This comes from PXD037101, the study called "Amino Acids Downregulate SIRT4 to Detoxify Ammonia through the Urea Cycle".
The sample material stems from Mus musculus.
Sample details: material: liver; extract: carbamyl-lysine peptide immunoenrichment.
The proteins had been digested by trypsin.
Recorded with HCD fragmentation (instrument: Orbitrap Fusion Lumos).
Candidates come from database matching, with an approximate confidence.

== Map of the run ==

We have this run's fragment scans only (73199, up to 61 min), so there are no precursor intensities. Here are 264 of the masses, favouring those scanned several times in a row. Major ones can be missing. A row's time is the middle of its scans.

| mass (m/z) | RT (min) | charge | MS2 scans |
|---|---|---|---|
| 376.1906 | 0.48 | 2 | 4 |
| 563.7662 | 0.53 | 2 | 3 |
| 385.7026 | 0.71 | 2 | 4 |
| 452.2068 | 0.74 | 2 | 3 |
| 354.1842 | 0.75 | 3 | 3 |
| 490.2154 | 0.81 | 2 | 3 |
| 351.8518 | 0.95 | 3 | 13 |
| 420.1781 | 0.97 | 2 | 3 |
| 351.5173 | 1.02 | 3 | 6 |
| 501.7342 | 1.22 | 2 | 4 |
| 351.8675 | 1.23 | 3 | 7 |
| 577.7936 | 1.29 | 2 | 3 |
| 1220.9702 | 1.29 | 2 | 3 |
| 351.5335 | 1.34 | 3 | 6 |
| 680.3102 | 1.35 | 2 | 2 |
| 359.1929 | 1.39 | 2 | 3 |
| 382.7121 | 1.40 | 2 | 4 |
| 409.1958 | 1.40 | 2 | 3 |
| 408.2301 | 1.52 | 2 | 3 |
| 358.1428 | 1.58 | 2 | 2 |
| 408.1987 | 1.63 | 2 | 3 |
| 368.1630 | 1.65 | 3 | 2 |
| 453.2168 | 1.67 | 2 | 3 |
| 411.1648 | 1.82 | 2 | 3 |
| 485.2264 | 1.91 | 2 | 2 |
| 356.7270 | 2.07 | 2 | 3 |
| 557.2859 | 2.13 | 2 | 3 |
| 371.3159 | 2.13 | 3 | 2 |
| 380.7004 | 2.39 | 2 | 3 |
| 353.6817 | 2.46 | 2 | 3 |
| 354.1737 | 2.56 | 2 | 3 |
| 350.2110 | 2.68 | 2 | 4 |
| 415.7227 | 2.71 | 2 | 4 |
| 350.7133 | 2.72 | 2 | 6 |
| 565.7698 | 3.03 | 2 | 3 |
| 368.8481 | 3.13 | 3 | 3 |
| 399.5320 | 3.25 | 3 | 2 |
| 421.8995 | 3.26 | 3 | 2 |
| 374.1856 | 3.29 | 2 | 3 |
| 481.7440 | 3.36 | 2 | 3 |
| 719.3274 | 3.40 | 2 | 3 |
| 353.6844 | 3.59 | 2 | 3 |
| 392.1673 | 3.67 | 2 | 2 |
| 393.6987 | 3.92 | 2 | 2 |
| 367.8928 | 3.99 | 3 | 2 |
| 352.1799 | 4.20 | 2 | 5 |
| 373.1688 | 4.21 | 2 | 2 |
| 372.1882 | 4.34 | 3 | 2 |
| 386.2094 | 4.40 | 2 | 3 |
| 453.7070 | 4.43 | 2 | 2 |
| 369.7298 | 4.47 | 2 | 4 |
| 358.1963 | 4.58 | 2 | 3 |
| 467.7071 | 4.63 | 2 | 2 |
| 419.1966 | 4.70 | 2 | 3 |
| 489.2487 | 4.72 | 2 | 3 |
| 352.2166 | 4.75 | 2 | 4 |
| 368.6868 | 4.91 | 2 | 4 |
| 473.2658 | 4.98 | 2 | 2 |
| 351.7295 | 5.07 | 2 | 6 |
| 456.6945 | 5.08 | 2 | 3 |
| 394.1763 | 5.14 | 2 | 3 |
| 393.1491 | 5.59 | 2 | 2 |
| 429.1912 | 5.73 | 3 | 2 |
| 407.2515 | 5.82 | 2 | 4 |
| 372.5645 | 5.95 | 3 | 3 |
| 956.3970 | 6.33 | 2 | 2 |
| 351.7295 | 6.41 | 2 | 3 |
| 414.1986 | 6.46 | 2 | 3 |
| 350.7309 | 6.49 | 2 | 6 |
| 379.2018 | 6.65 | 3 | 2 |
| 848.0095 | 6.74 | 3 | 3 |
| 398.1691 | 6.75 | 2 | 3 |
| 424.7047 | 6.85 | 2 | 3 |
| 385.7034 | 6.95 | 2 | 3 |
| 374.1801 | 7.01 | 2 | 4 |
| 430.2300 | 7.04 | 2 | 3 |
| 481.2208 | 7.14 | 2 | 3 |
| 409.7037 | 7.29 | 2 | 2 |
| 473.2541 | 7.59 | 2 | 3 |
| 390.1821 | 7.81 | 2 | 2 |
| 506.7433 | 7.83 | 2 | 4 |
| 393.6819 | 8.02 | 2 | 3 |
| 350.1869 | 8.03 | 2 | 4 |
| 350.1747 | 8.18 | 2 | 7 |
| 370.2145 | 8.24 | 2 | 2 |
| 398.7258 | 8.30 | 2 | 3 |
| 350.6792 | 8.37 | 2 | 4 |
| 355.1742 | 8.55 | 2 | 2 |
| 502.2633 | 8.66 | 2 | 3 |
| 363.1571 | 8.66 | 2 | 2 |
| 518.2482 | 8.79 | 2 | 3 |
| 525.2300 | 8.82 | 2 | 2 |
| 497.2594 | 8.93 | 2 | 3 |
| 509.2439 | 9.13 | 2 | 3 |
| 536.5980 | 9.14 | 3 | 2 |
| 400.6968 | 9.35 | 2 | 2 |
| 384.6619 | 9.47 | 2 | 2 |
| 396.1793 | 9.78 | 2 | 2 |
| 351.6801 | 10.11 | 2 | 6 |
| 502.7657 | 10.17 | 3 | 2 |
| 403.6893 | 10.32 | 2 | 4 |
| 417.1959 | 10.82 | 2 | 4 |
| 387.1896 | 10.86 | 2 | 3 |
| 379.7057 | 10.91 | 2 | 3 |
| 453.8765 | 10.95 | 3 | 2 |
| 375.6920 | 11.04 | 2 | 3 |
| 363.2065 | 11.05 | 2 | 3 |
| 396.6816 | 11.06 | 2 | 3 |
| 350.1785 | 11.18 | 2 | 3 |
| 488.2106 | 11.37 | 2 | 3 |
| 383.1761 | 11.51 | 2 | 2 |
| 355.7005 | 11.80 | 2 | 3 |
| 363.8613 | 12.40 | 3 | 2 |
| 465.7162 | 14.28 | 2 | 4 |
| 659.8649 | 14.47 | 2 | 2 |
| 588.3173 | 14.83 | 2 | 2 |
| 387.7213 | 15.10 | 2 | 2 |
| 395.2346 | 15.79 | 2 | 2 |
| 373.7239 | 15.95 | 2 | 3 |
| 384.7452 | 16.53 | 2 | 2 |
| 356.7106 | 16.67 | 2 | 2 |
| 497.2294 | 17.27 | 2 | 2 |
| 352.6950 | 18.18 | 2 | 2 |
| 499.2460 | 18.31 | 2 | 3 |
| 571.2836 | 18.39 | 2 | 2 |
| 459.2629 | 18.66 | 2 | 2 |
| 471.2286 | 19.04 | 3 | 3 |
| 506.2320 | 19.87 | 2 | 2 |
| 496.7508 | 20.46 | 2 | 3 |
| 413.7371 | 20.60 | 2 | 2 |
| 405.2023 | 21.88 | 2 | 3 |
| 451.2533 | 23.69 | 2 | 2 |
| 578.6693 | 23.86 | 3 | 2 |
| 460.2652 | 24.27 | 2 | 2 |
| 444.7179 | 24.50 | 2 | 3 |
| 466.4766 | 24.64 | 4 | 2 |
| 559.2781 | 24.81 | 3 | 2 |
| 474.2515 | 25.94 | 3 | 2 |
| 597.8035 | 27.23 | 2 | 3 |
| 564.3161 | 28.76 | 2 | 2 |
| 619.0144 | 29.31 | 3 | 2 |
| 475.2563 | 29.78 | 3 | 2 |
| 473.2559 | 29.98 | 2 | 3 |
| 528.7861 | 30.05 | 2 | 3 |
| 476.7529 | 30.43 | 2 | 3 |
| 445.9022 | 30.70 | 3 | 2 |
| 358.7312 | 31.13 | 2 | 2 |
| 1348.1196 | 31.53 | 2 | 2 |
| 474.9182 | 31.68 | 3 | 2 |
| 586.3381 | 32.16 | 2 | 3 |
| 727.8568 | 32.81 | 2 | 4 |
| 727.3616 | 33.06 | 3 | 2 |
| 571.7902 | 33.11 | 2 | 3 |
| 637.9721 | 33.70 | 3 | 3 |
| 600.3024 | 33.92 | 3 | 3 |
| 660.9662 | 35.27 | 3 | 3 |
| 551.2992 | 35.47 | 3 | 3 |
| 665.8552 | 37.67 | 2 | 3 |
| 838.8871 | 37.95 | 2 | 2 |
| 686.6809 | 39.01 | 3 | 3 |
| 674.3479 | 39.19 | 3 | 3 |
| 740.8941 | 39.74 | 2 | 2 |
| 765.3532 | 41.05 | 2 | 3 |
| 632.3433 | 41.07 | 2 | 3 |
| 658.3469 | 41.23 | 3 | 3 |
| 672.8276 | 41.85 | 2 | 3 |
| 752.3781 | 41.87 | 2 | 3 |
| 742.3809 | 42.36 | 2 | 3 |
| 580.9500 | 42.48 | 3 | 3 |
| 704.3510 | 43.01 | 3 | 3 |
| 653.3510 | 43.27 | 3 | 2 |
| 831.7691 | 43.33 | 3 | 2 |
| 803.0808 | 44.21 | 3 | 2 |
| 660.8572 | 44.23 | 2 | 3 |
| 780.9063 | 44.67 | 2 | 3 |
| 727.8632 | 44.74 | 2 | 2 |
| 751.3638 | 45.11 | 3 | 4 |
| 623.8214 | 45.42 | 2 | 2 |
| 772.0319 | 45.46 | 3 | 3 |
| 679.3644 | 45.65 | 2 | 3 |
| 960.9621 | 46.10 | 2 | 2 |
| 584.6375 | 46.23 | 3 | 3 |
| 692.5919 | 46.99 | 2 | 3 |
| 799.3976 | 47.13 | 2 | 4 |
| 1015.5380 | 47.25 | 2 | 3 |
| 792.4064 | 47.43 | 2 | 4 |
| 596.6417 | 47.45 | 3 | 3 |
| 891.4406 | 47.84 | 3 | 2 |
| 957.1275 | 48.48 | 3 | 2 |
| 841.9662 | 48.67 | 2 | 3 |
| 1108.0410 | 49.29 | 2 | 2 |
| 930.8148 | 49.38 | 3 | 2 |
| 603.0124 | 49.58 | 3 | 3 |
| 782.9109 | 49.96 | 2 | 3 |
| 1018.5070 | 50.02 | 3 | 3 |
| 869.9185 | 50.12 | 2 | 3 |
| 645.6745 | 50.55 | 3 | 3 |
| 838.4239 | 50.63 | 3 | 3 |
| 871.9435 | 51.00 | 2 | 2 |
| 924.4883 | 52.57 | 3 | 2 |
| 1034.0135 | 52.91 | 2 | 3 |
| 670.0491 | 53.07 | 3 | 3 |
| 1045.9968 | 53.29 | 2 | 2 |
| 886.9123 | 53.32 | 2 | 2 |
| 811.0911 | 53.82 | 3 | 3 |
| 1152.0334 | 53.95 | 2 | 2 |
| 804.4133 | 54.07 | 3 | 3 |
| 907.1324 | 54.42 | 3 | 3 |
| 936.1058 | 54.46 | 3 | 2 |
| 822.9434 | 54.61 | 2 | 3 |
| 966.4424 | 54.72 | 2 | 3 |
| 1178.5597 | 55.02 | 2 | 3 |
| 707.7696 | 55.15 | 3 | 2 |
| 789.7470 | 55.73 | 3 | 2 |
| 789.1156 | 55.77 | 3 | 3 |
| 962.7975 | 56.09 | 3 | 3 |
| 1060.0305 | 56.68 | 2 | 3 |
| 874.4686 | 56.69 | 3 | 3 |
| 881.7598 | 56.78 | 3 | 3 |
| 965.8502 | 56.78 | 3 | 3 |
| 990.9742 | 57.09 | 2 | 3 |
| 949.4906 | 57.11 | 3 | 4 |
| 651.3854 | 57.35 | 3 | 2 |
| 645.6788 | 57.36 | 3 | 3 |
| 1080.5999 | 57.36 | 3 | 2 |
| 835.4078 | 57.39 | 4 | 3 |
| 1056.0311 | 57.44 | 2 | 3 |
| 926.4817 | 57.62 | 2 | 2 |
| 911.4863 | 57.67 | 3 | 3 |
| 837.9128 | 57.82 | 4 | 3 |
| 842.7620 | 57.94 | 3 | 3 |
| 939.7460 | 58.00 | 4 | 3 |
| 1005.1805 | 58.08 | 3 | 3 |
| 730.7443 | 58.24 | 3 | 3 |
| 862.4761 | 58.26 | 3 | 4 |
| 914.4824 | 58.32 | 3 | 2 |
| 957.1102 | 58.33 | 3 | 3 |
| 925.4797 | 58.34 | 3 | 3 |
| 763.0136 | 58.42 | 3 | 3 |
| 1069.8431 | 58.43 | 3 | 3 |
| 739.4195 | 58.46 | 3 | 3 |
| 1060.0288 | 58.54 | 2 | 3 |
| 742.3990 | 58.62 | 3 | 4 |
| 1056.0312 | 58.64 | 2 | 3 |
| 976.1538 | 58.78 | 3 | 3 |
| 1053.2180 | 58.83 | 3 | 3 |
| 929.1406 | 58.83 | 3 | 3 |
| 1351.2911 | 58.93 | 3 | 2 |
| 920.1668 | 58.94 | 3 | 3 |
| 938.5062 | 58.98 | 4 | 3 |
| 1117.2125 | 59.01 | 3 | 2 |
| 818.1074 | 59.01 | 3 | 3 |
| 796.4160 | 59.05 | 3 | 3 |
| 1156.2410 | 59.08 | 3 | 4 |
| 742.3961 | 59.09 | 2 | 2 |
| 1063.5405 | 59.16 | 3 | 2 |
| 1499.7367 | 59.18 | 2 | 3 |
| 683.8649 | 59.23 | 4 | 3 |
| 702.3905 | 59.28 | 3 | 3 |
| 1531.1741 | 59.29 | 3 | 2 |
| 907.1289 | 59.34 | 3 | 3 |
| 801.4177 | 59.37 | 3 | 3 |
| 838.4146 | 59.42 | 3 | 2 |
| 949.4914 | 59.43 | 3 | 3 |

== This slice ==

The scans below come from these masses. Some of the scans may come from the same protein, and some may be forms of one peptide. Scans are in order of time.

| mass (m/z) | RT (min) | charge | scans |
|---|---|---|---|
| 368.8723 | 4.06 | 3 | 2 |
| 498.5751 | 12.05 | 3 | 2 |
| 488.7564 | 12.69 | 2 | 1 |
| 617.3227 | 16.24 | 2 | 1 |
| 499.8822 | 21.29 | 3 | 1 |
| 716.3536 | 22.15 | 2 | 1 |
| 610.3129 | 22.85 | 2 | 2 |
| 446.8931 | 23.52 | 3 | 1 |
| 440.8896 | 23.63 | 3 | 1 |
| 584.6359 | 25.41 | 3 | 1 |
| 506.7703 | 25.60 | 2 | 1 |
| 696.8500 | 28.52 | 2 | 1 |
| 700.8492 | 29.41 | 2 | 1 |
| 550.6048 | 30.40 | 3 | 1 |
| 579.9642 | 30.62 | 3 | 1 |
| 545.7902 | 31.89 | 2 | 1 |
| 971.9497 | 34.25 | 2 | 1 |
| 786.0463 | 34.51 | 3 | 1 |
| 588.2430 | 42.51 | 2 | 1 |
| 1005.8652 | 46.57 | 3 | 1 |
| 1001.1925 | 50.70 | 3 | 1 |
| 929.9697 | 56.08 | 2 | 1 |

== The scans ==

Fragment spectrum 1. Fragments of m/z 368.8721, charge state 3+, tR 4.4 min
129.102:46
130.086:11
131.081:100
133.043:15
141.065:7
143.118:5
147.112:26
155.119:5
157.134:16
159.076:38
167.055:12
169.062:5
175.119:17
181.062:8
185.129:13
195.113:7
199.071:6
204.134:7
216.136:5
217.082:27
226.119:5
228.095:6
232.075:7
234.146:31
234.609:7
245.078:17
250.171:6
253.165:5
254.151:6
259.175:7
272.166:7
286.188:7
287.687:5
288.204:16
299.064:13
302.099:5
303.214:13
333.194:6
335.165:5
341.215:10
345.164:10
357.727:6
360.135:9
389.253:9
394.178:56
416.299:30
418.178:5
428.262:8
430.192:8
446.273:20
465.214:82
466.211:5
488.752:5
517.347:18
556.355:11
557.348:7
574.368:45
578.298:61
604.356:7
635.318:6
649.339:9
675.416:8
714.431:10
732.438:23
Likeliest peptide: KDEGTGTLRK
Certainty: very strong
Lower-ranked matches: nothing close
Fragment ions: 147.112 (y1), 303.214 (y2), 416.299 (y3), 517.347 (y4), 259.175 (y4^2), 574.368 (y5), 287.687 (y5^2), 675.416 (y6), 732.438 (y7), 488.752 (y9^2), 430.192 (b4), 345.164 (b7^2), 129.102 (y1-18), 130.086 (y1-17), 286.188 (y2-17), 250.171 (y4-18^2), 556.355 (y5-18), 557.348 (y5-17), 714.431 (y7-18), 226.119 (b2-18), 216.136 (a2), 302.099 (int DEG), 428.262 (int GTLR)
Probably mixed in: SALAC(cam)SK (2+), giving 159.076 (b2), 234.146 (y2), 394.178 (y3), 465.214 (y4), 578.298 (y5), 649.339 (y6)

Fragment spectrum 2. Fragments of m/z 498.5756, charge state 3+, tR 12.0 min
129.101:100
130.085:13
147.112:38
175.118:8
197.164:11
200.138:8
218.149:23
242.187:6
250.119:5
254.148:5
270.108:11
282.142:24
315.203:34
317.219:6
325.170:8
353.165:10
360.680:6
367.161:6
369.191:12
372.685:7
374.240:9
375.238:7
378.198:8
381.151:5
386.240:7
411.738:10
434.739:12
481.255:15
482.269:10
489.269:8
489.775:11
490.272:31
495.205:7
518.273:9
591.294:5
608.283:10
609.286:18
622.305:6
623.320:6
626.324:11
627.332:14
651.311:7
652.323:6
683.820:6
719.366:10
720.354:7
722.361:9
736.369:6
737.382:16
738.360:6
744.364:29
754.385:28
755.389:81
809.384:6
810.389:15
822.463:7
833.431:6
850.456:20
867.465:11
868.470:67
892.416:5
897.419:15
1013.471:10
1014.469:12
Likeliest peptide: KASGHPGDPESQQR
Certainty: strong
Lower-ranked matches: nothing close
Fragment ions: 175.118 (y1), 518.273 (y4), 744.364 (y6), 372.685 (y6^2), 1013.471 (y9), 200.138 (b2), 481.255 (b5), 367.161 (b8-17^2), 1014.469 (y9 isotope)

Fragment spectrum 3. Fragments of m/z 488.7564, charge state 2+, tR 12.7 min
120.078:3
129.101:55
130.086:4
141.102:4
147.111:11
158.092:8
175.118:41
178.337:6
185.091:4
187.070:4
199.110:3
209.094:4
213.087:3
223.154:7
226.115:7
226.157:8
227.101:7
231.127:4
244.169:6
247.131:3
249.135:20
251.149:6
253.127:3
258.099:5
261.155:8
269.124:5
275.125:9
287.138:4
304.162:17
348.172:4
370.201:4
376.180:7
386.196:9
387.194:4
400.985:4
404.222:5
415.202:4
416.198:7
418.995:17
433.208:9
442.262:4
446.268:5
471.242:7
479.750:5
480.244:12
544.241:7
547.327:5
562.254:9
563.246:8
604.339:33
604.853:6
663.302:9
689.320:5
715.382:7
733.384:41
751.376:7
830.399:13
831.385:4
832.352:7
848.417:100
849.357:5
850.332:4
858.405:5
Compared with scan 1, the neutral mass is about 128.10 Da lighter. Shifted by that mass: scan 1's y2 to 175.118 (y1 here), y5 to 446.268 (y4 here), y6 to 547.327 (y5 here), y7 to 604.339 (y6 here).
Likeliest peptide: KDEGTGTLR
Certainty: very strong
Lower-ranked matches: nothing close
Fragment ions: 175.118 (y1), 446.268 (y4), 547.327 (y5), 604.339 (y6), 733.384 (y7), 848.417 (y8), 689.320 (b7), 158.092 (y1-17), 715.382 (y7-18), 830.399 (y8-18), 831.385 (y8-17), 416.198 (y8-17^2), 226.115 (b2-18), 227.101 (b2-17), 479.750 (prec-18^2), 480.244 (prec-17^2), 187.070 (int EG)

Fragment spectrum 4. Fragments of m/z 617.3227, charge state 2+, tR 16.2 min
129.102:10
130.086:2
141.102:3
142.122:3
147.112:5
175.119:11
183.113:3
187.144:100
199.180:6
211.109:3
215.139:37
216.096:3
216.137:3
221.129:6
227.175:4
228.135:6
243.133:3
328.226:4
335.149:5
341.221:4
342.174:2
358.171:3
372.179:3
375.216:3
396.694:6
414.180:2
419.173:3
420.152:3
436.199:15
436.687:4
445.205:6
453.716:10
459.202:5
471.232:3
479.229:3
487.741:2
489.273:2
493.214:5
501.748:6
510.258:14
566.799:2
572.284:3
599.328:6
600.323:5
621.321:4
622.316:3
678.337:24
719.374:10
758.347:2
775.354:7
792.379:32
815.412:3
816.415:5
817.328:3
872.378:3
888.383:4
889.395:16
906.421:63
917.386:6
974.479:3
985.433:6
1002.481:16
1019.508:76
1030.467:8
Likeliest peptide: TILNNGK(cam)TC(cam)R
Certainty: moderate
Lower-ranked matches: nothing close
Fragment ions: 175.119 (y1), 335.149 (y2), 436.199 (y3), 621.321 (y4), 678.337 (y5), 792.379 (y6), 396.694 (y6^2), 906.421 (y7), 453.716 (y7^2), 1019.508 (y8), 510.258 (y8^2), 566.799 (y9^2), 215.139 (b2), 328.226 (b3), 419.173 (y3-17), 775.354 (y6-17), 889.395 (y7-17), 445.205 (y7-17^2), 1002.481 (y8-17), 501.748 (y8-17^2), 187.144 (a2), 199.180 (int IL-28), 227.175 (int IL), 228.135 (int LN), 341.221 (int ILN), 471.232 (int NNGK(cam))

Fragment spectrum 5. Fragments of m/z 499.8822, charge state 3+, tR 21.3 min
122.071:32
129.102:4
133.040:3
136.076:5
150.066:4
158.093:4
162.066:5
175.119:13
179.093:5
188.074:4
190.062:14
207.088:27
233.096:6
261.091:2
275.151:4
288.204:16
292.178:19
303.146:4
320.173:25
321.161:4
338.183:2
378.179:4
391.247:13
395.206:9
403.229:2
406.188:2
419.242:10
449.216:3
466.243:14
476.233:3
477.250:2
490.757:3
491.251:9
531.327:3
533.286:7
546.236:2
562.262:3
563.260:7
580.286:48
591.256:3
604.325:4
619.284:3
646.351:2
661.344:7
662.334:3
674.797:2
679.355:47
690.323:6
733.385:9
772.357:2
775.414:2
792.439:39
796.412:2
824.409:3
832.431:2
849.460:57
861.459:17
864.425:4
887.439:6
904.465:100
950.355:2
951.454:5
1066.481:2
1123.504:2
Likeliest peptide: MENGDSMSDKDLR
Certainty: strong
Lower-ranked matches: nothing close
Fragment ions: 175.119 (y1), 288.204 (y2), 403.229 (y3), 531.327 (y4), 646.351 (y5), 733.385 (y6), 864.425 (y7), 951.454 (y8), 476.233 (y8^2), 1066.481 (y9), 1123.504 (y10), 562.262 (y10^2), 619.284 (y11^2), 261.091 (b2), 158.093 (y1-17), 674.797 (y12-18^2), 233.096 (a2)

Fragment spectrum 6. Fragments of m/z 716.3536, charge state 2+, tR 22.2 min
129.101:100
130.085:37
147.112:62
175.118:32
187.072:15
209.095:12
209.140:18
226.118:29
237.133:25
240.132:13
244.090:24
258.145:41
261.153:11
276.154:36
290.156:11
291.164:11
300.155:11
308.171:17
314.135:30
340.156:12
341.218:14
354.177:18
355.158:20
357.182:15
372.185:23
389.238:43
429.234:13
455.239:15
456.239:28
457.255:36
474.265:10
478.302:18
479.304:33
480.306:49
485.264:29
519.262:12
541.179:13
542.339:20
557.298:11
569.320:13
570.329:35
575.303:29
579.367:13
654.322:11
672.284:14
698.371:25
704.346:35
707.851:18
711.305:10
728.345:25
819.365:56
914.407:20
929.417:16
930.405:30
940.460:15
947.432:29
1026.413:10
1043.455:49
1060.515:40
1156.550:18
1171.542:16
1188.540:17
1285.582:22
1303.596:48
Likeliest peptide: KDQLQDEGELEK
Certainty: very strong
Lower-ranked matches: nothing close
Fragment ions: 147.112 (y1), 276.154 (y2), 389.238 (y3), 575.303 (y5), 704.346 (y6), 819.365 (y7), 947.432 (y8), 1060.515 (y9), 1303.596 (y11), 372.185 (b3), 485.264 (b4), 728.345 (b6), 914.407 (b8), 1043.455 (b9), 1156.550 (b10), 1285.582 (b11), 129.101 (y1-18), 130.085 (y1-17), 258.145 (y2-18), 557.298 (y5-18), 929.417 (y8-18), 930.405 (y8-17), 1171.542 (y10-17), 226.118 (b2-18), 354.177 (b3-18), 355.158 (b3-17), 1026.413 (b9-17), 707.851 (prec-17^2), 187.072 (int EG), 244.090 (int DQ), 300.155 (int GEL)

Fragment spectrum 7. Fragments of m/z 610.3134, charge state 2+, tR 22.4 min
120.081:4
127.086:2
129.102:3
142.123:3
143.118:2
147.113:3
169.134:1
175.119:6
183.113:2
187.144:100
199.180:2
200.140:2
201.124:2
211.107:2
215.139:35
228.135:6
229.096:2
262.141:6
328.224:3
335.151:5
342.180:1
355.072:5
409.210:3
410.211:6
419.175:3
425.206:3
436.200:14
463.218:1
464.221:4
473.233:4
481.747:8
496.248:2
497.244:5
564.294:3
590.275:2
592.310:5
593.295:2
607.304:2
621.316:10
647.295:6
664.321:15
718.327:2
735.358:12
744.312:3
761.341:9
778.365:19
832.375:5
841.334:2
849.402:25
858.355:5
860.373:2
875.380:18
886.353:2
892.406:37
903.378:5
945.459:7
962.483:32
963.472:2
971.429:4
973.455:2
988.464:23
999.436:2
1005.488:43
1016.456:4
Likeliest peptide: TILNNGK(carb)TC(cam)R
Certainty: strong
Lower-ranked matches: nothing close
Fragment ions: 175.119 (y1), 335.151 (y2), 436.200 (y3), 607.304 (y4), 664.321 (y5), 778.365 (y6), 892.406 (y7), 1005.488 (y8), 215.139 (b2), 328.224 (b3), 419.175 (y3-17), 590.275 (y4-17), 647.295 (y5-17), 761.341 (y6-17), 875.380 (y7-17), 988.464 (y8-17), 187.144 (a2), 200.140 (int LN-28), 228.135 (int LN), 342.180 (int LNN)

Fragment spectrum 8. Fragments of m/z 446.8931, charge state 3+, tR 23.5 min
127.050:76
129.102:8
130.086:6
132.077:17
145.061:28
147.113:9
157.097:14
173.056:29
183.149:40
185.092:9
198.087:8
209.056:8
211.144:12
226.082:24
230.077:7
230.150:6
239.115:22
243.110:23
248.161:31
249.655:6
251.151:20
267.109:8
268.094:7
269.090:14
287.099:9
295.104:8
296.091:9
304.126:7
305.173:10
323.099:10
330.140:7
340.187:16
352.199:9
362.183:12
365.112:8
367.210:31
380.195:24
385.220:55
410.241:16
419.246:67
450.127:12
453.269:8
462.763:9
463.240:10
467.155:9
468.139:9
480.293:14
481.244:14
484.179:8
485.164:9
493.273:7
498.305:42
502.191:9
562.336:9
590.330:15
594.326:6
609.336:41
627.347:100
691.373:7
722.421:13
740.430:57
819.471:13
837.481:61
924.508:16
Likeliest peptide: GDNQSPIELHTK
Certainty: very strong
Lower-ranked matches: nothing close
Fragment ions: 147.113 (y1), 248.161 (y2), 385.220 (y3), 498.305 (y4), 249.655 (y4^2), 627.347 (y5), 740.430 (y6), 837.481 (y7), 419.246 (y7^2), 924.508 (y8), 462.763 (y8^2), 173.056 (b2), 287.099 (b3), 502.191 (b5), 129.102 (y1-18), 130.086 (y1-17), 230.150 (y2-18), 367.210 (y3-18), 480.293 (y4-18), 609.336 (y5-18), 305.173 (y5-18^2), 722.421 (y6-18), 819.471 (y7-18), 410.241 (y7-18^2), 269.090 (b3-18), 484.179 (b5-18), 485.164 (b5-17), 145.061 (a2), 157.097 (int SP-28), 183.149 (int PI-28), 185.092 (int SP), 211.144 (int PI), 230.077 (int DN), 239.115 (int HT), 243.110 (int NQ), 251.151 (int LH), 330.140 (int NQS), 340.187 (int PIE), 352.199 (int LHT), 362.183 (int ELH-18), 380.195 (int ELH), 453.269 (int PIEL), 481.244 (int ELHT), 493.273 (int IELH), 590.330 (int PIELH), 691.373 (int PIELHT)

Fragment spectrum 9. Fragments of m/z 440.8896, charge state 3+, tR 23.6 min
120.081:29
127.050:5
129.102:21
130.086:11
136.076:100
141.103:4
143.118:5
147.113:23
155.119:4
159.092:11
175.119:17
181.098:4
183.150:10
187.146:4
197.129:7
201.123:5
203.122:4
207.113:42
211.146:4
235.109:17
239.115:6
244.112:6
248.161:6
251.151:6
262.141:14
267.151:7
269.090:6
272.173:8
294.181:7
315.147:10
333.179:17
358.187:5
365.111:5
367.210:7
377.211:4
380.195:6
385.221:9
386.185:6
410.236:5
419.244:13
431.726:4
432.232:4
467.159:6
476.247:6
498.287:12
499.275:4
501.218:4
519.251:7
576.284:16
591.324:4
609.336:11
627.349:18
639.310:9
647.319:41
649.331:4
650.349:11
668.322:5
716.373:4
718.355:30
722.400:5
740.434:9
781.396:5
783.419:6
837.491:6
Against scan 8, the neutral mass is about 18.01 Da lighter. The peaks in common include scan 8's y1, y2, y3, y5, y6, y7 and y7^2. Shifted by that mass: that scan's b3 to 269.090.
Likeliest peptide: GD(-h2o)NQSPIELHTK
Certainty: moderate
Lower-ranked matches: GDNQS(-h2o)PIELHTK (very weak)
Fragment ions, assuming the first: 147.113 (y1), 248.161 (y2), 385.221 (y3), 627.349 (y5), 740.434 (y6), 837.491 (y7), 419.244 (y7^2), 269.090 (b3), 129.102 (y1-18), 130.086 (y1-17), 367.210 (y3-18), 609.336 (y5-18), 467.159 (b5-17), 127.050 (a2)

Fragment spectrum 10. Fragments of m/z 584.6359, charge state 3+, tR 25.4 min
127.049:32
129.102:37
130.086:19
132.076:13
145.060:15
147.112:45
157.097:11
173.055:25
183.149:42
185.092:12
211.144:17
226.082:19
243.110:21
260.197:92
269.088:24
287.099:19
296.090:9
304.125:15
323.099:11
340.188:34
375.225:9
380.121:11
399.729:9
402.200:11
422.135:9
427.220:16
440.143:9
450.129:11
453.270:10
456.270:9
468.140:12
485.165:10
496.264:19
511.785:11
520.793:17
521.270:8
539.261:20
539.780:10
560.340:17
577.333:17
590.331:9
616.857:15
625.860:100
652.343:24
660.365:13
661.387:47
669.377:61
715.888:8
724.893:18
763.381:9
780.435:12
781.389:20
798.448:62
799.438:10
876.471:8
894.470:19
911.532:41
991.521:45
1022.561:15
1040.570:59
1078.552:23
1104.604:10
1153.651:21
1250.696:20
Relative to scan 8, the neutral mass is about 413.23 Da heavier. The peaks in common include that scan's b2, b3 and y1. Shifted by that mass, divided by the ion's charge: scan 8's y2 to 661.387 (y5 here), y3 to 798.448 (y6 here), y4 to 911.532 (y7 here), y4^2 to 456.270 (y7^2 here), y5 to 1040.570 (y8 here).
Likeliest peptide: GDNQSPIELHTK(cam)DIK
Certainty: strong
Lower-ranked matches: nothing close
Fragment ions: 147.112 (y1), 260.197 (y2), 375.225 (y3), 560.340 (y4), 661.387 (y5), 798.448 (y6), 399.729 (y6^2), 911.532 (y7), 456.270 (y7^2), 1040.570 (y8), 520.793 (y8^2), 1153.651 (y9), 577.333 (y9^2), 1250.696 (y10), 625.860 (y10^2), 669.377 (y11^2), 173.055 (b2), 287.099 (b3), 129.102 (y1-18), 130.086 (y1-17), 780.435 (y6-18), 1022.561 (y8-18), 511.785 (y8-18^2), 616.857 (y10-18^2), 660.365 (y11-18^2), 724.893 (y12-17^2), 269.088 (b3-18), 485.165 (b5-17), 145.060 (a2), 157.097 (int SP-28), 183.149 (int PI-28), 185.092 (int SP), 211.144 (int PI), 243.110 (int NQ), 340.188 (int PIE), 402.200 (int TK(cam)D), 427.220 (int SPIE), 453.270 (int PIEL), 539.261 (int HTK(cam)D), 590.331 (int PIELH)

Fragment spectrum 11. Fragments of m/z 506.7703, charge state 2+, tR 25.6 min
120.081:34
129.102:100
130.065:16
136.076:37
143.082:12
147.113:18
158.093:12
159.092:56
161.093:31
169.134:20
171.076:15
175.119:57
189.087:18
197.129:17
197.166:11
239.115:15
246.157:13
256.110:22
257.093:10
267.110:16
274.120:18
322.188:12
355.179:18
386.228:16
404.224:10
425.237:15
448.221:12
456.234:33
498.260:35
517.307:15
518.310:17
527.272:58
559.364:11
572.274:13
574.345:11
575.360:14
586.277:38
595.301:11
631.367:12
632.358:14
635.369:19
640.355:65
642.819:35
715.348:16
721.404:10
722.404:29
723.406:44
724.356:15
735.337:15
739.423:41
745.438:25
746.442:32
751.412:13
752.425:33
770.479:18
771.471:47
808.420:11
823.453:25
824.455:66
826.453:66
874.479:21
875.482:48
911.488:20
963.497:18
Likeliest peptide: WSVLAGHSR
Certainty: very strong
Lower-ranked matches: nothing close
Fragment ions: 175.119 (y1), 456.234 (y4), 527.272 (y5), 640.355 (y6), 739.423 (y7), 826.453 (y8), 274.120 (b2), 158.093 (y1-17), 722.404 (y7-17), 256.110 (b2-18), 355.179 (b3-18), 498.260 (prec-17^2), 159.092 (Imm-W)

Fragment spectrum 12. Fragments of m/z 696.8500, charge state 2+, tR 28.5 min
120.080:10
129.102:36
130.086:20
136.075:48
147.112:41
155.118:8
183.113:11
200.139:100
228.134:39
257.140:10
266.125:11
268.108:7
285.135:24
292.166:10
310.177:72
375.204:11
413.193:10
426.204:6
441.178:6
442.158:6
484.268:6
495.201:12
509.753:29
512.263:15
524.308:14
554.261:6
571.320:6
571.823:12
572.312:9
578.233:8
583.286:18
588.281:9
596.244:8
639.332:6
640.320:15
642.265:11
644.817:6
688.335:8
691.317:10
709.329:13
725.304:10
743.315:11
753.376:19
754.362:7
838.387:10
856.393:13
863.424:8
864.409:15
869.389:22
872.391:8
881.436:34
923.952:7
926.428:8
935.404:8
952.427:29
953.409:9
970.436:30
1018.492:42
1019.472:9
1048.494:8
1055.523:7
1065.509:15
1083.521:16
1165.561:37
Likeliest peptide: NIFHQNDTIYK
Certainty: very strong
Lower-ranked matches: nothing close
Fragment ions: 147.112 (y1), 310.177 (y2), 524.308 (y4), 639.332 (y5), 753.376 (y6), 881.436 (y7), 1018.492 (y8), 509.753 (y8^2), 1165.561 (y9), 583.286 (y9^2), 228.134 (b2), 375.204 (b3), 512.263 (b4), 640.320 (b5), 754.362 (b6), 869.389 (b7), 970.436 (b8), 1083.521 (b9), 129.102 (y1-18), 130.086 (y1-17), 292.166 (y2-18), 863.424 (y7-18), 864.409 (y7-17), 952.427 (b8-18), 953.409 (b8-17), 1065.509 (b9-18), 200.139 (a2), 484.268 (a4), 1055.523 (a9), 688.335 (prec-17^2), 257.140 (int FH-28), 266.125 (int HQ), 285.135 (int FH), 413.193 (int FHQ), 120.080 (Imm-F), 136.075 (Imm-Y)

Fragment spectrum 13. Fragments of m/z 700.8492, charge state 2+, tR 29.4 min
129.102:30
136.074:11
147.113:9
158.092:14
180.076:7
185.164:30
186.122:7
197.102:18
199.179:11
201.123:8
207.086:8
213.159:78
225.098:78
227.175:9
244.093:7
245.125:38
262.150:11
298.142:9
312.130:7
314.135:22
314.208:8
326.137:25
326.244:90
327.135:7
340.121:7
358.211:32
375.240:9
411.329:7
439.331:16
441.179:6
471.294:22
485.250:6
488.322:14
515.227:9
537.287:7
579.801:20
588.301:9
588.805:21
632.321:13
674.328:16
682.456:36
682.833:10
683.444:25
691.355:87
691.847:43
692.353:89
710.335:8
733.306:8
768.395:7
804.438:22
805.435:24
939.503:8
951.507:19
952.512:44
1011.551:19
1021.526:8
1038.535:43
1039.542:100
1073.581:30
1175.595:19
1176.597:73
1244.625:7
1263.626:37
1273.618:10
Likeliest peptide: HSHSFLPFSGGAR at M+1
Certainty: strong
Lower-ranked matches: nothing close
Fragment ions: 691.355 (y7), 804.438 (y8), 951.507 (y9), 1038.535 (y10), 1175.595 (y11), 588.301 (y11^2), 225.098 (b2), 158.092 (y1-17), 674.328 (y7-17), 1244.625 (y12-18), 207.086 (b2-18), 197.102 (a2), 312.130 (int SHS), 358.211 (int FLP), 485.250 (int HSFL), 588.805 (y11^2 isotope), 692.353 (y7 isotope), 805.435 (y8 isotope), 952.512 (y9 isotope), 1039.542 (y10 isotope), 1176.597 (y11 isotope)

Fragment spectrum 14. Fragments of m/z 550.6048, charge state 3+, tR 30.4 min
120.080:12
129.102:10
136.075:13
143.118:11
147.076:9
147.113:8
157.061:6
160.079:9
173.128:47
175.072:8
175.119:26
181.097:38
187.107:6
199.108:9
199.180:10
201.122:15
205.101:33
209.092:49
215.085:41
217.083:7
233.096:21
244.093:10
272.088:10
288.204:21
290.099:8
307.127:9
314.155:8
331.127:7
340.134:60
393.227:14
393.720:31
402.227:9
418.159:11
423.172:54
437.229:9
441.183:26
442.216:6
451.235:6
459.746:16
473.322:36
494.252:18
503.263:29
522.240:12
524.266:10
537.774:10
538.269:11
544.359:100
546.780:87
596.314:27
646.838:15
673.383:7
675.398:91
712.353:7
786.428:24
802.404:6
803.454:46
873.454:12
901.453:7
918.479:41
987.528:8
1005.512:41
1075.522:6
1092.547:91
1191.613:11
Likeliest peptide: EPMTVSSDQMAK(cam)LR
Certainty: strong
Lower-ranked matches: nothing close
Fragment ions: 175.119 (y1), 288.204 (y2), 473.322 (y3), 544.359 (y4), 675.398 (y5), 803.454 (y6), 402.227 (y6^2), 918.479 (y7), 459.746 (y7^2), 1005.512 (y8), 503.263 (y8^2), 1092.547 (y9), 546.780 (y9^2), 1191.613 (y10), 596.314 (y10^2), 646.838 (y11^2), 712.353 (y12^2), 786.428 (y6-17), 393.720 (y6-17^2), 901.453 (y7-17), 451.235 (y7-17^2), 494.252 (y8-18^2), 1075.522 (y9-17), 537.774 (y9-18^2), 538.269 (y9-17^2), 209.092 (b2-18), 340.134 (b3-18), 441.183 (b4-18), 199.108 (a2), 147.076 (int SS-28), 157.061 (int SS-18), 173.128 (int TV-28), 175.072 (int SS), 187.107 (int VS), 201.122 (int TV), 205.101 (int MT-28), 215.085 (int MT-18), 233.096 (int MT), 244.093 (int DQ), 272.088 (int SSD-18), 290.099 (int SSD), 331.127 (int SDQ), 418.159 (int SSDQ)

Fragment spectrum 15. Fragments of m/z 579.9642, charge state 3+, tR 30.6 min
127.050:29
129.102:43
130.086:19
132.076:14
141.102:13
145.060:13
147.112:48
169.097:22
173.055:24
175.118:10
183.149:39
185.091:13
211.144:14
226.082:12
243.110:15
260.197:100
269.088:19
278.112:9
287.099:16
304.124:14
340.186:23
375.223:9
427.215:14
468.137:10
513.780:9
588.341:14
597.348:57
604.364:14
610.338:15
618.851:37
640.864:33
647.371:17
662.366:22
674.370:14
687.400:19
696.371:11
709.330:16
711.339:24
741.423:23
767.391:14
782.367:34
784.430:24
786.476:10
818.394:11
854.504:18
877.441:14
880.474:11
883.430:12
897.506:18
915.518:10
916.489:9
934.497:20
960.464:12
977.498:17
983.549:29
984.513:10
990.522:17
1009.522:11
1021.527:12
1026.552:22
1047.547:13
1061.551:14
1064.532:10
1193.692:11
Relative to scan 10, the neutral mass is about 14.02 Da lighter. Recurring here: that scan's b2, b3, y1, y2 and y3. Shifted by that mass, divided by the ion's charge: scan 10's y5 to 647.371, y6 to 784.430, y7 to 897.506, y8 to 1026.552, y8^2 to 513.780.
Likeliest peptide: GDNQSPIELHTK(carb)DIK
Certainty: moderate
Lower-ranked matches: nothing close
Fragment ions: 147.112 (y1), 260.197 (y2), 375.223 (y3), 647.371 (y5), 784.430 (y6), 897.506 (y7), 1026.552 (y8), 513.780 (y8^2), 618.851 (y10^2), 662.366 (y11^2), 173.055 (b2), 287.099 (b3), 129.102 (y1-18), 130.086 (y1-17), 1009.522 (y8-17), 610.338 (y10-17^2), 269.088 (b3-18), 145.060 (a2), 340.186 (int PIE), 427.215 (int SPIE)

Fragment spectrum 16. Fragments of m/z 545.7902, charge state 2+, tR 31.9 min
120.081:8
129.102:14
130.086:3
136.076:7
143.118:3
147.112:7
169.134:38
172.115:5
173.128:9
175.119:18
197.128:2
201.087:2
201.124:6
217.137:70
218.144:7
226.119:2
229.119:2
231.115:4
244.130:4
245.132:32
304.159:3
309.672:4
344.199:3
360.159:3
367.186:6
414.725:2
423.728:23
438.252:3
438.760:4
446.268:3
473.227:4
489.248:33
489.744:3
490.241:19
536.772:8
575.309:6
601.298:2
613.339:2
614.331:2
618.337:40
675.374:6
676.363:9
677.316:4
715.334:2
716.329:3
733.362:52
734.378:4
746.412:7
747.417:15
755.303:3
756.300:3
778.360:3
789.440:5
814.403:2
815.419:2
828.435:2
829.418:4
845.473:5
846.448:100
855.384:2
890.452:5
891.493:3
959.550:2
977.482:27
Likeliest peptide: LMLDKWER
Certainty: very strong
Lower-ranked matches: nothing close
Fragment ions: 175.119 (y1), 304.159 (y2), 490.241 (y3), 618.337 (y4), 309.672 (y4^2), 733.362 (y5), 367.186 (y5^2), 846.448 (y6), 423.728 (y6^2), 977.482 (y7), 489.248 (y7^2), 245.132 (b2), 828.435 (y6-18), 829.418 (y6-17), 414.725 (y6-18^2), 217.137 (a2), 201.124 (int LD-28), 229.119 (int LD), 244.130 (int DK), 360.159 (int MLD)

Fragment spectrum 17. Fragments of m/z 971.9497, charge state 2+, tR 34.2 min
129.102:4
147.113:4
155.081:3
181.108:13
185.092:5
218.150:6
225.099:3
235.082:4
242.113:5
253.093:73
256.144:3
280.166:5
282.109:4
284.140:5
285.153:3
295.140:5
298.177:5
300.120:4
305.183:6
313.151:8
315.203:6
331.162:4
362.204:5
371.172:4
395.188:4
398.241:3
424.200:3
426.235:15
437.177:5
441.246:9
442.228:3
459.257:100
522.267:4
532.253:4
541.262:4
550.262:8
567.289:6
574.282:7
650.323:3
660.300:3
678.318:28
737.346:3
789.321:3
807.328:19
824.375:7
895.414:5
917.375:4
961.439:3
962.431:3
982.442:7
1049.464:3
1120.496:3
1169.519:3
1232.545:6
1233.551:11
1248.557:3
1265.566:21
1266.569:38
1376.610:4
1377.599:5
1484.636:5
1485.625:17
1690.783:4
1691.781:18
Likeliest peptide: HDPSLQPWSASYDPGSAK
Certainty: very strong
Lower-ranked matches: nothing close
Fragment ions: 147.113 (y1), 218.150 (y2), 305.183 (y3), 362.204 (y4), 459.257 (y5), 574.282 (y6), 737.346 (y7), 824.375 (y8), 895.414 (y9), 982.442 (y10), 1265.566 (y12), 1690.783 (y16), 253.093 (b2), 437.177 (b4), 550.262 (b5), 678.318 (b6), 961.439 (b8), 1484.636 (b13), 129.102 (y1-18), 441.246 (y5-18), 442.228 (y5-17), 1248.557 (y12-17), 1376.610 (y13-17), 235.082 (b2-18), 532.253 (b5-18), 660.300 (b6-18), 225.099 (a2), 522.267 (a5), 650.323 (a6), 155.081 (int PG), 185.092 (int PS), 242.113 (int PGS), 256.144 (int PW-28), 280.166 (int PSL-18), 282.109 (int DPS-18), 284.140 (int PW), 298.177 (int PSL), 300.120 (int DPS), 313.151 (int PGSA), 371.172 (int PWS), 426.235 (int PSLQ)

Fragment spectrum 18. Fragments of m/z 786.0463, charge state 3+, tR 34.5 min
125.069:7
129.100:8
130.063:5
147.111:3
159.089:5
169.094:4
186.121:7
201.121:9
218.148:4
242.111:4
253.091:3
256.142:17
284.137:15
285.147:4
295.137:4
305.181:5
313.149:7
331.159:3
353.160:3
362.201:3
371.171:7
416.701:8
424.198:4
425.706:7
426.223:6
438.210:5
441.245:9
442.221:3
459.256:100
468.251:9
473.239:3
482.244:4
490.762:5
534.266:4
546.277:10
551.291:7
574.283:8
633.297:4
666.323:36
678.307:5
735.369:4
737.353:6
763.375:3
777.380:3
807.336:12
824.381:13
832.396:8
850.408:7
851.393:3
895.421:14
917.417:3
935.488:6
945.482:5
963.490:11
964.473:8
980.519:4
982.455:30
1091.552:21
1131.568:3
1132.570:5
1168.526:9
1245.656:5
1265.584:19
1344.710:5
Likeliest peptide: DIK(cam)HDPSLQPWSASYDPGSAK
Certainty: weak
Lower-ranked matches: (cam)-DIKHDPSLQPWSASYDPGSAK (very weak); DIKH(cam)DPSLQPWSASYDPGSAK (very weak)
Fragment ions, assuming the first: 147.111 (y1), 218.148 (y2), 305.181 (y3), 362.201 (y4), 459.256 (y5), 574.283 (y6), 737.353 (y7), 824.381 (y8), 895.421 (y9), 982.455 (y10), 1168.526 (y11), 1265.584 (y12), 633.297 (y12^2), 551.291 (b4), 666.323 (b5), 763.375 (b6), 850.408 (b7), 425.706 (b7^2), 963.490 (b8), 482.244 (b8^2), 1091.552 (b9), 546.277 (b9^2), 441.245 (y5-18), 442.221 (y5-17), 534.266 (b4-17), 832.396 (b7-18), 416.701 (b7-18^2), 945.482 (b8-18), 473.239 (b8-18^2), 201.121 (a2), 256.142 (int PW-28), 284.137 (int PW), 313.149 (int PGSA), 353.160 (int PWS-18), 371.171 (int PWS), 438.210 (int K(cam)HD), 159.089 (Imm-W)

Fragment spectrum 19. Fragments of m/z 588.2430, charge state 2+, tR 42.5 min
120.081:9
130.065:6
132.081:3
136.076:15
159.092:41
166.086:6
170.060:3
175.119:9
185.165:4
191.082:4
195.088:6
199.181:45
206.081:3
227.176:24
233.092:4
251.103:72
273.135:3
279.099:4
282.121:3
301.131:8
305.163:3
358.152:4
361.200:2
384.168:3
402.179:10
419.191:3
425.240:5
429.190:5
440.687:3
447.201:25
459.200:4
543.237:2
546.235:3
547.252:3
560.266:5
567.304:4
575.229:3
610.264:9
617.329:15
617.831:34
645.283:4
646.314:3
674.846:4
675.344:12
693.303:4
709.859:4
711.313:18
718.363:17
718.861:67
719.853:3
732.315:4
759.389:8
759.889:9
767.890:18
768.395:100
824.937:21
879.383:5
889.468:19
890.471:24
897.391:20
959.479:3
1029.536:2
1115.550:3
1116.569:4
Likeliest peptide: DYWTYHGSF
Certainty: very strong
Lower-ranked matches: nothing close
Fragment ions: 166.086 (y1), 447.201 (y4), 610.264 (y5), 711.313 (y6), 897.391 (y7), 279.099 (b2), 429.190 (y4-18), 693.303 (y6-18), 879.383 (y7-18), 251.103 (a2), 282.121 (int HGS), 358.152 (int YHG), 384.168 (int TYH-18), 402.179 (int TYH), 459.200 (int TYHG), 120.081 (Imm-F), 136.076 (Imm-Y), 159.092 (Imm-W)

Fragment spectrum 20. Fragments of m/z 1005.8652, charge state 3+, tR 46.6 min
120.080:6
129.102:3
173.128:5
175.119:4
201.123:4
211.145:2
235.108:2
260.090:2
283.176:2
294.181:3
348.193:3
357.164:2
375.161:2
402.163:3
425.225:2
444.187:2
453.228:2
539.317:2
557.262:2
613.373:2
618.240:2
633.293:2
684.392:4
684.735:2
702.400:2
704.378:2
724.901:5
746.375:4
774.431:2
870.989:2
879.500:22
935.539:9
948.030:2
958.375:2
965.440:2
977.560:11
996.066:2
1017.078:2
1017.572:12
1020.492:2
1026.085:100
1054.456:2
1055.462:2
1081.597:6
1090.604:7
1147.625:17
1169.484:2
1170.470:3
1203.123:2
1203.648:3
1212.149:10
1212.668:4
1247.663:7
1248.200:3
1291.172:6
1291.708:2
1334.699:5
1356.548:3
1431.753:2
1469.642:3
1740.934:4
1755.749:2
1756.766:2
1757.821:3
Likeliest peptide: SLFSSAENEPPVPLVGNWRPPQPVK(cam)GR
Certainty: moderate
Lower-ranked matches: nothing close
Fragment ions: 175.119 (y1), 613.373 (y5), 935.539 (y8), 724.901 (y12^2), 774.431 (y13^2), 879.500 (y15^2), 977.560 (y17^2), 1026.085 (y18^2), 1090.604 (y19^2), 1147.625 (y20^2), 1212.149 (y21^2), 1247.663 (y22^2), 1291.172 (y23^2), 1334.699 (y24^2), 201.123 (b2), 348.193 (b3), 1431.753 (y12-17), 870.989 (y15-17^2), 1017.572 (y18-17^2), 1081.597 (y19-18^2), 1203.648 (y21-17^2), 173.128 (a2), 211.145 (int PL), 235.108 (int FS), 294.181 (int PPV), 402.163 (int SAEN), 120.080 (Imm-F)

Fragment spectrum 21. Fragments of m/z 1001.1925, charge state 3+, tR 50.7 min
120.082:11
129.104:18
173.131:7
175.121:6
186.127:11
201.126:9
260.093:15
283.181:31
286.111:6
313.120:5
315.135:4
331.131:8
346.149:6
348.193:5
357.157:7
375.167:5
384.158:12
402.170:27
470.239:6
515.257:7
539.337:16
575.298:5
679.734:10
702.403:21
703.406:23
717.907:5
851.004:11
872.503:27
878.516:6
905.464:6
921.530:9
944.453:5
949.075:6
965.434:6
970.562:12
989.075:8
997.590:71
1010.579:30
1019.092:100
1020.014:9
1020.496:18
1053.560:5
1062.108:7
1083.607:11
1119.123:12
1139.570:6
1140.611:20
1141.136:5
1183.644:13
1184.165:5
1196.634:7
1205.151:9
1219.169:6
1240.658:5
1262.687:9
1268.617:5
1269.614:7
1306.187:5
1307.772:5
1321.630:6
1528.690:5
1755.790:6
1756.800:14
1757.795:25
Likeliest peptide: SLFSSAENEPPVPLVGNWRPPQPVK(carb)GR
Certainty: very weak
Lower-ranked matches: nothing close
Fragment ions: 175.121 (y1), 921.530 (y8), 717.907 (y12^2), 872.503 (y15^2), 970.562 (y17^2), 1019.092 (y18^2), 1083.607 (y19^2), 1140.611 (y20^2), 1205.151 (y21^2), 1240.658 (y22^2), 201.126 (b2), 348.193 (b3), 965.434 (b9), 1010.579 (y18-17^2), 1196.634 (y21-17^2), 575.298 (b6-18), 173.131 (a2), 315.135 (int AEN), 120.082 (Imm-F)

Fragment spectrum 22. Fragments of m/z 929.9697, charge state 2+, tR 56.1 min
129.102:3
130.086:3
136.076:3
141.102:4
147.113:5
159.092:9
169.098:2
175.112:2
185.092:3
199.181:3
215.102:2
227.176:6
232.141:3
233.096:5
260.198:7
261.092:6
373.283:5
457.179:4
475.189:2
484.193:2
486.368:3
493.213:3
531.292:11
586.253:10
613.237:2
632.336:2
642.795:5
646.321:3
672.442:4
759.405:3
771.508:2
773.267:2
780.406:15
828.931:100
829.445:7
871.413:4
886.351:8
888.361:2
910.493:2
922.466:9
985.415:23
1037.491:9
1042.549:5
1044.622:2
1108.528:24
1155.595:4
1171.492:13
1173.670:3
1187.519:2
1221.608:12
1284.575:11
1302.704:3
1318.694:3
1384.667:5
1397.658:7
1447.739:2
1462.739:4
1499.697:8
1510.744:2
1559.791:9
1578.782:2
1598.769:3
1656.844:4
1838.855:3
Likeliest peptide: TTPPC(cam)EEC(cam)IVWLLLK
Certainty: strong
Lower-ranked matches: nothing close
Fragment ions: 147.113 (y1), 260.198 (y2), 373.283 (y3), 486.368 (y4), 672.442 (y5), 771.508 (y6), 1044.622 (y8), 1173.670 (y9), 1302.704 (y10), 1462.739 (y11), 1559.791 (y12), 780.406 (y12^2), 1656.844 (y13), 828.931 (y13^2), 1187.519 (b10), 129.102 (y1-18), 130.086 (y1-17), 185.092 (b2-18), 199.181 (int LL-28), 227.176 (int LL), 159.092 (Imm-W)

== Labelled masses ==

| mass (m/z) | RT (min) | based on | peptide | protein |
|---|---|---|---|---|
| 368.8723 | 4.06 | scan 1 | KDEGTGTLRK | Tln1 |
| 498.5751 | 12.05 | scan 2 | KASGHPGDPESQQR | Tln1 |
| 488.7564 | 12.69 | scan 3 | KDEGTGTLR | Tln1 |
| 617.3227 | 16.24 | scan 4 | TILNNGK(cam)TC(cam)R (uncertain) | Ca3, if the peptide is right |
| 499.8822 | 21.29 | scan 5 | MENGDSMSDKDLR | Cyp4a10 |
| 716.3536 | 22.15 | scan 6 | KDQLQDEGELEK | Cyp4a10 |
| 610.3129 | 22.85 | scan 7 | TILNNGK(carb)TC(cam)R | Ca3 |
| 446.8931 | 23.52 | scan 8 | GDNQSPIELHTK | Ca3 |
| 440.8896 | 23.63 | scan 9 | GD(-h2o)NQSPIELHTK (site uncertain) | Ca3 |
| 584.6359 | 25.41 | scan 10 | GDNQSPIELHTK(cam)DIK | Ca3 |
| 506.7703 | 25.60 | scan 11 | WSVLAGHSR | Tln1 |
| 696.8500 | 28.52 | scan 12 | NIFHQNDTIYK | Cyp4a10 |
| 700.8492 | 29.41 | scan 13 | HSHSFLPFSGGAR at M+1 | Cyp4a10 (or a close relative) |
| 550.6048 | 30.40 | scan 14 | EPMTVSSDQMAK(cam)LR | Ca3 |
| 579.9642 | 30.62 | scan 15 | GDNQSPIELHTK(carb)DIK (uncertain) | Ca3, if the peptide is right |
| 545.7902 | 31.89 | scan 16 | LMLDKWER | Cyp4a10 |
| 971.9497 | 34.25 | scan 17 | HDPSLQPWSASYDPGSAK | Ca3 |
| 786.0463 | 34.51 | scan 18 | DIK(cam)HDPSLQPWSASYDPGSAK (only a guess) | Ca3, if the peptide is right |
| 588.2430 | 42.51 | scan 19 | DYWTYHGSF | Ca3 |
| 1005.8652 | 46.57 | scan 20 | SLFSSAENEPPVPLVGNWRPPQPVK(cam)GR (uncertain) | Ca3, if the peptide is right |
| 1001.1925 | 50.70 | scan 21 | SLFSSAENEPPVPLVGNWRPPQPVK(carb)GR (only a guess) | Ca3, if the peptide is right |
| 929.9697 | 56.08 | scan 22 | TTPPC(cam)EEC(cam)IVWLLLK | Ca3 |

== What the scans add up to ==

- Scans 1, 2, 3 and 11: 4 peptides of Talin-1 (Tln1, P26039). These scans cover residues 138-147, 1171-1184 and 1630-1638 of its 2541 residues.
- Scans 5, 6, 12, 13 and 16: 5 peptides of Cytochrome P450 4A10 (Cyp4a10, O88833). These scans cover residues 167-174, 233-243, 270-281, 299-311 and 442-454 of its 509 residues. 1 of the peptides could also come from a close relative.
- Scans 7, 8, 9, 10, 14, 17, 19 and 22: 7 peptides of Carbonic anhydrase 3 (Ca3, P16015). These scans cover residues 25-67 and 189-226 of its 260 residues. Scans 4, 15, 18, 20 and 21 may belong here too.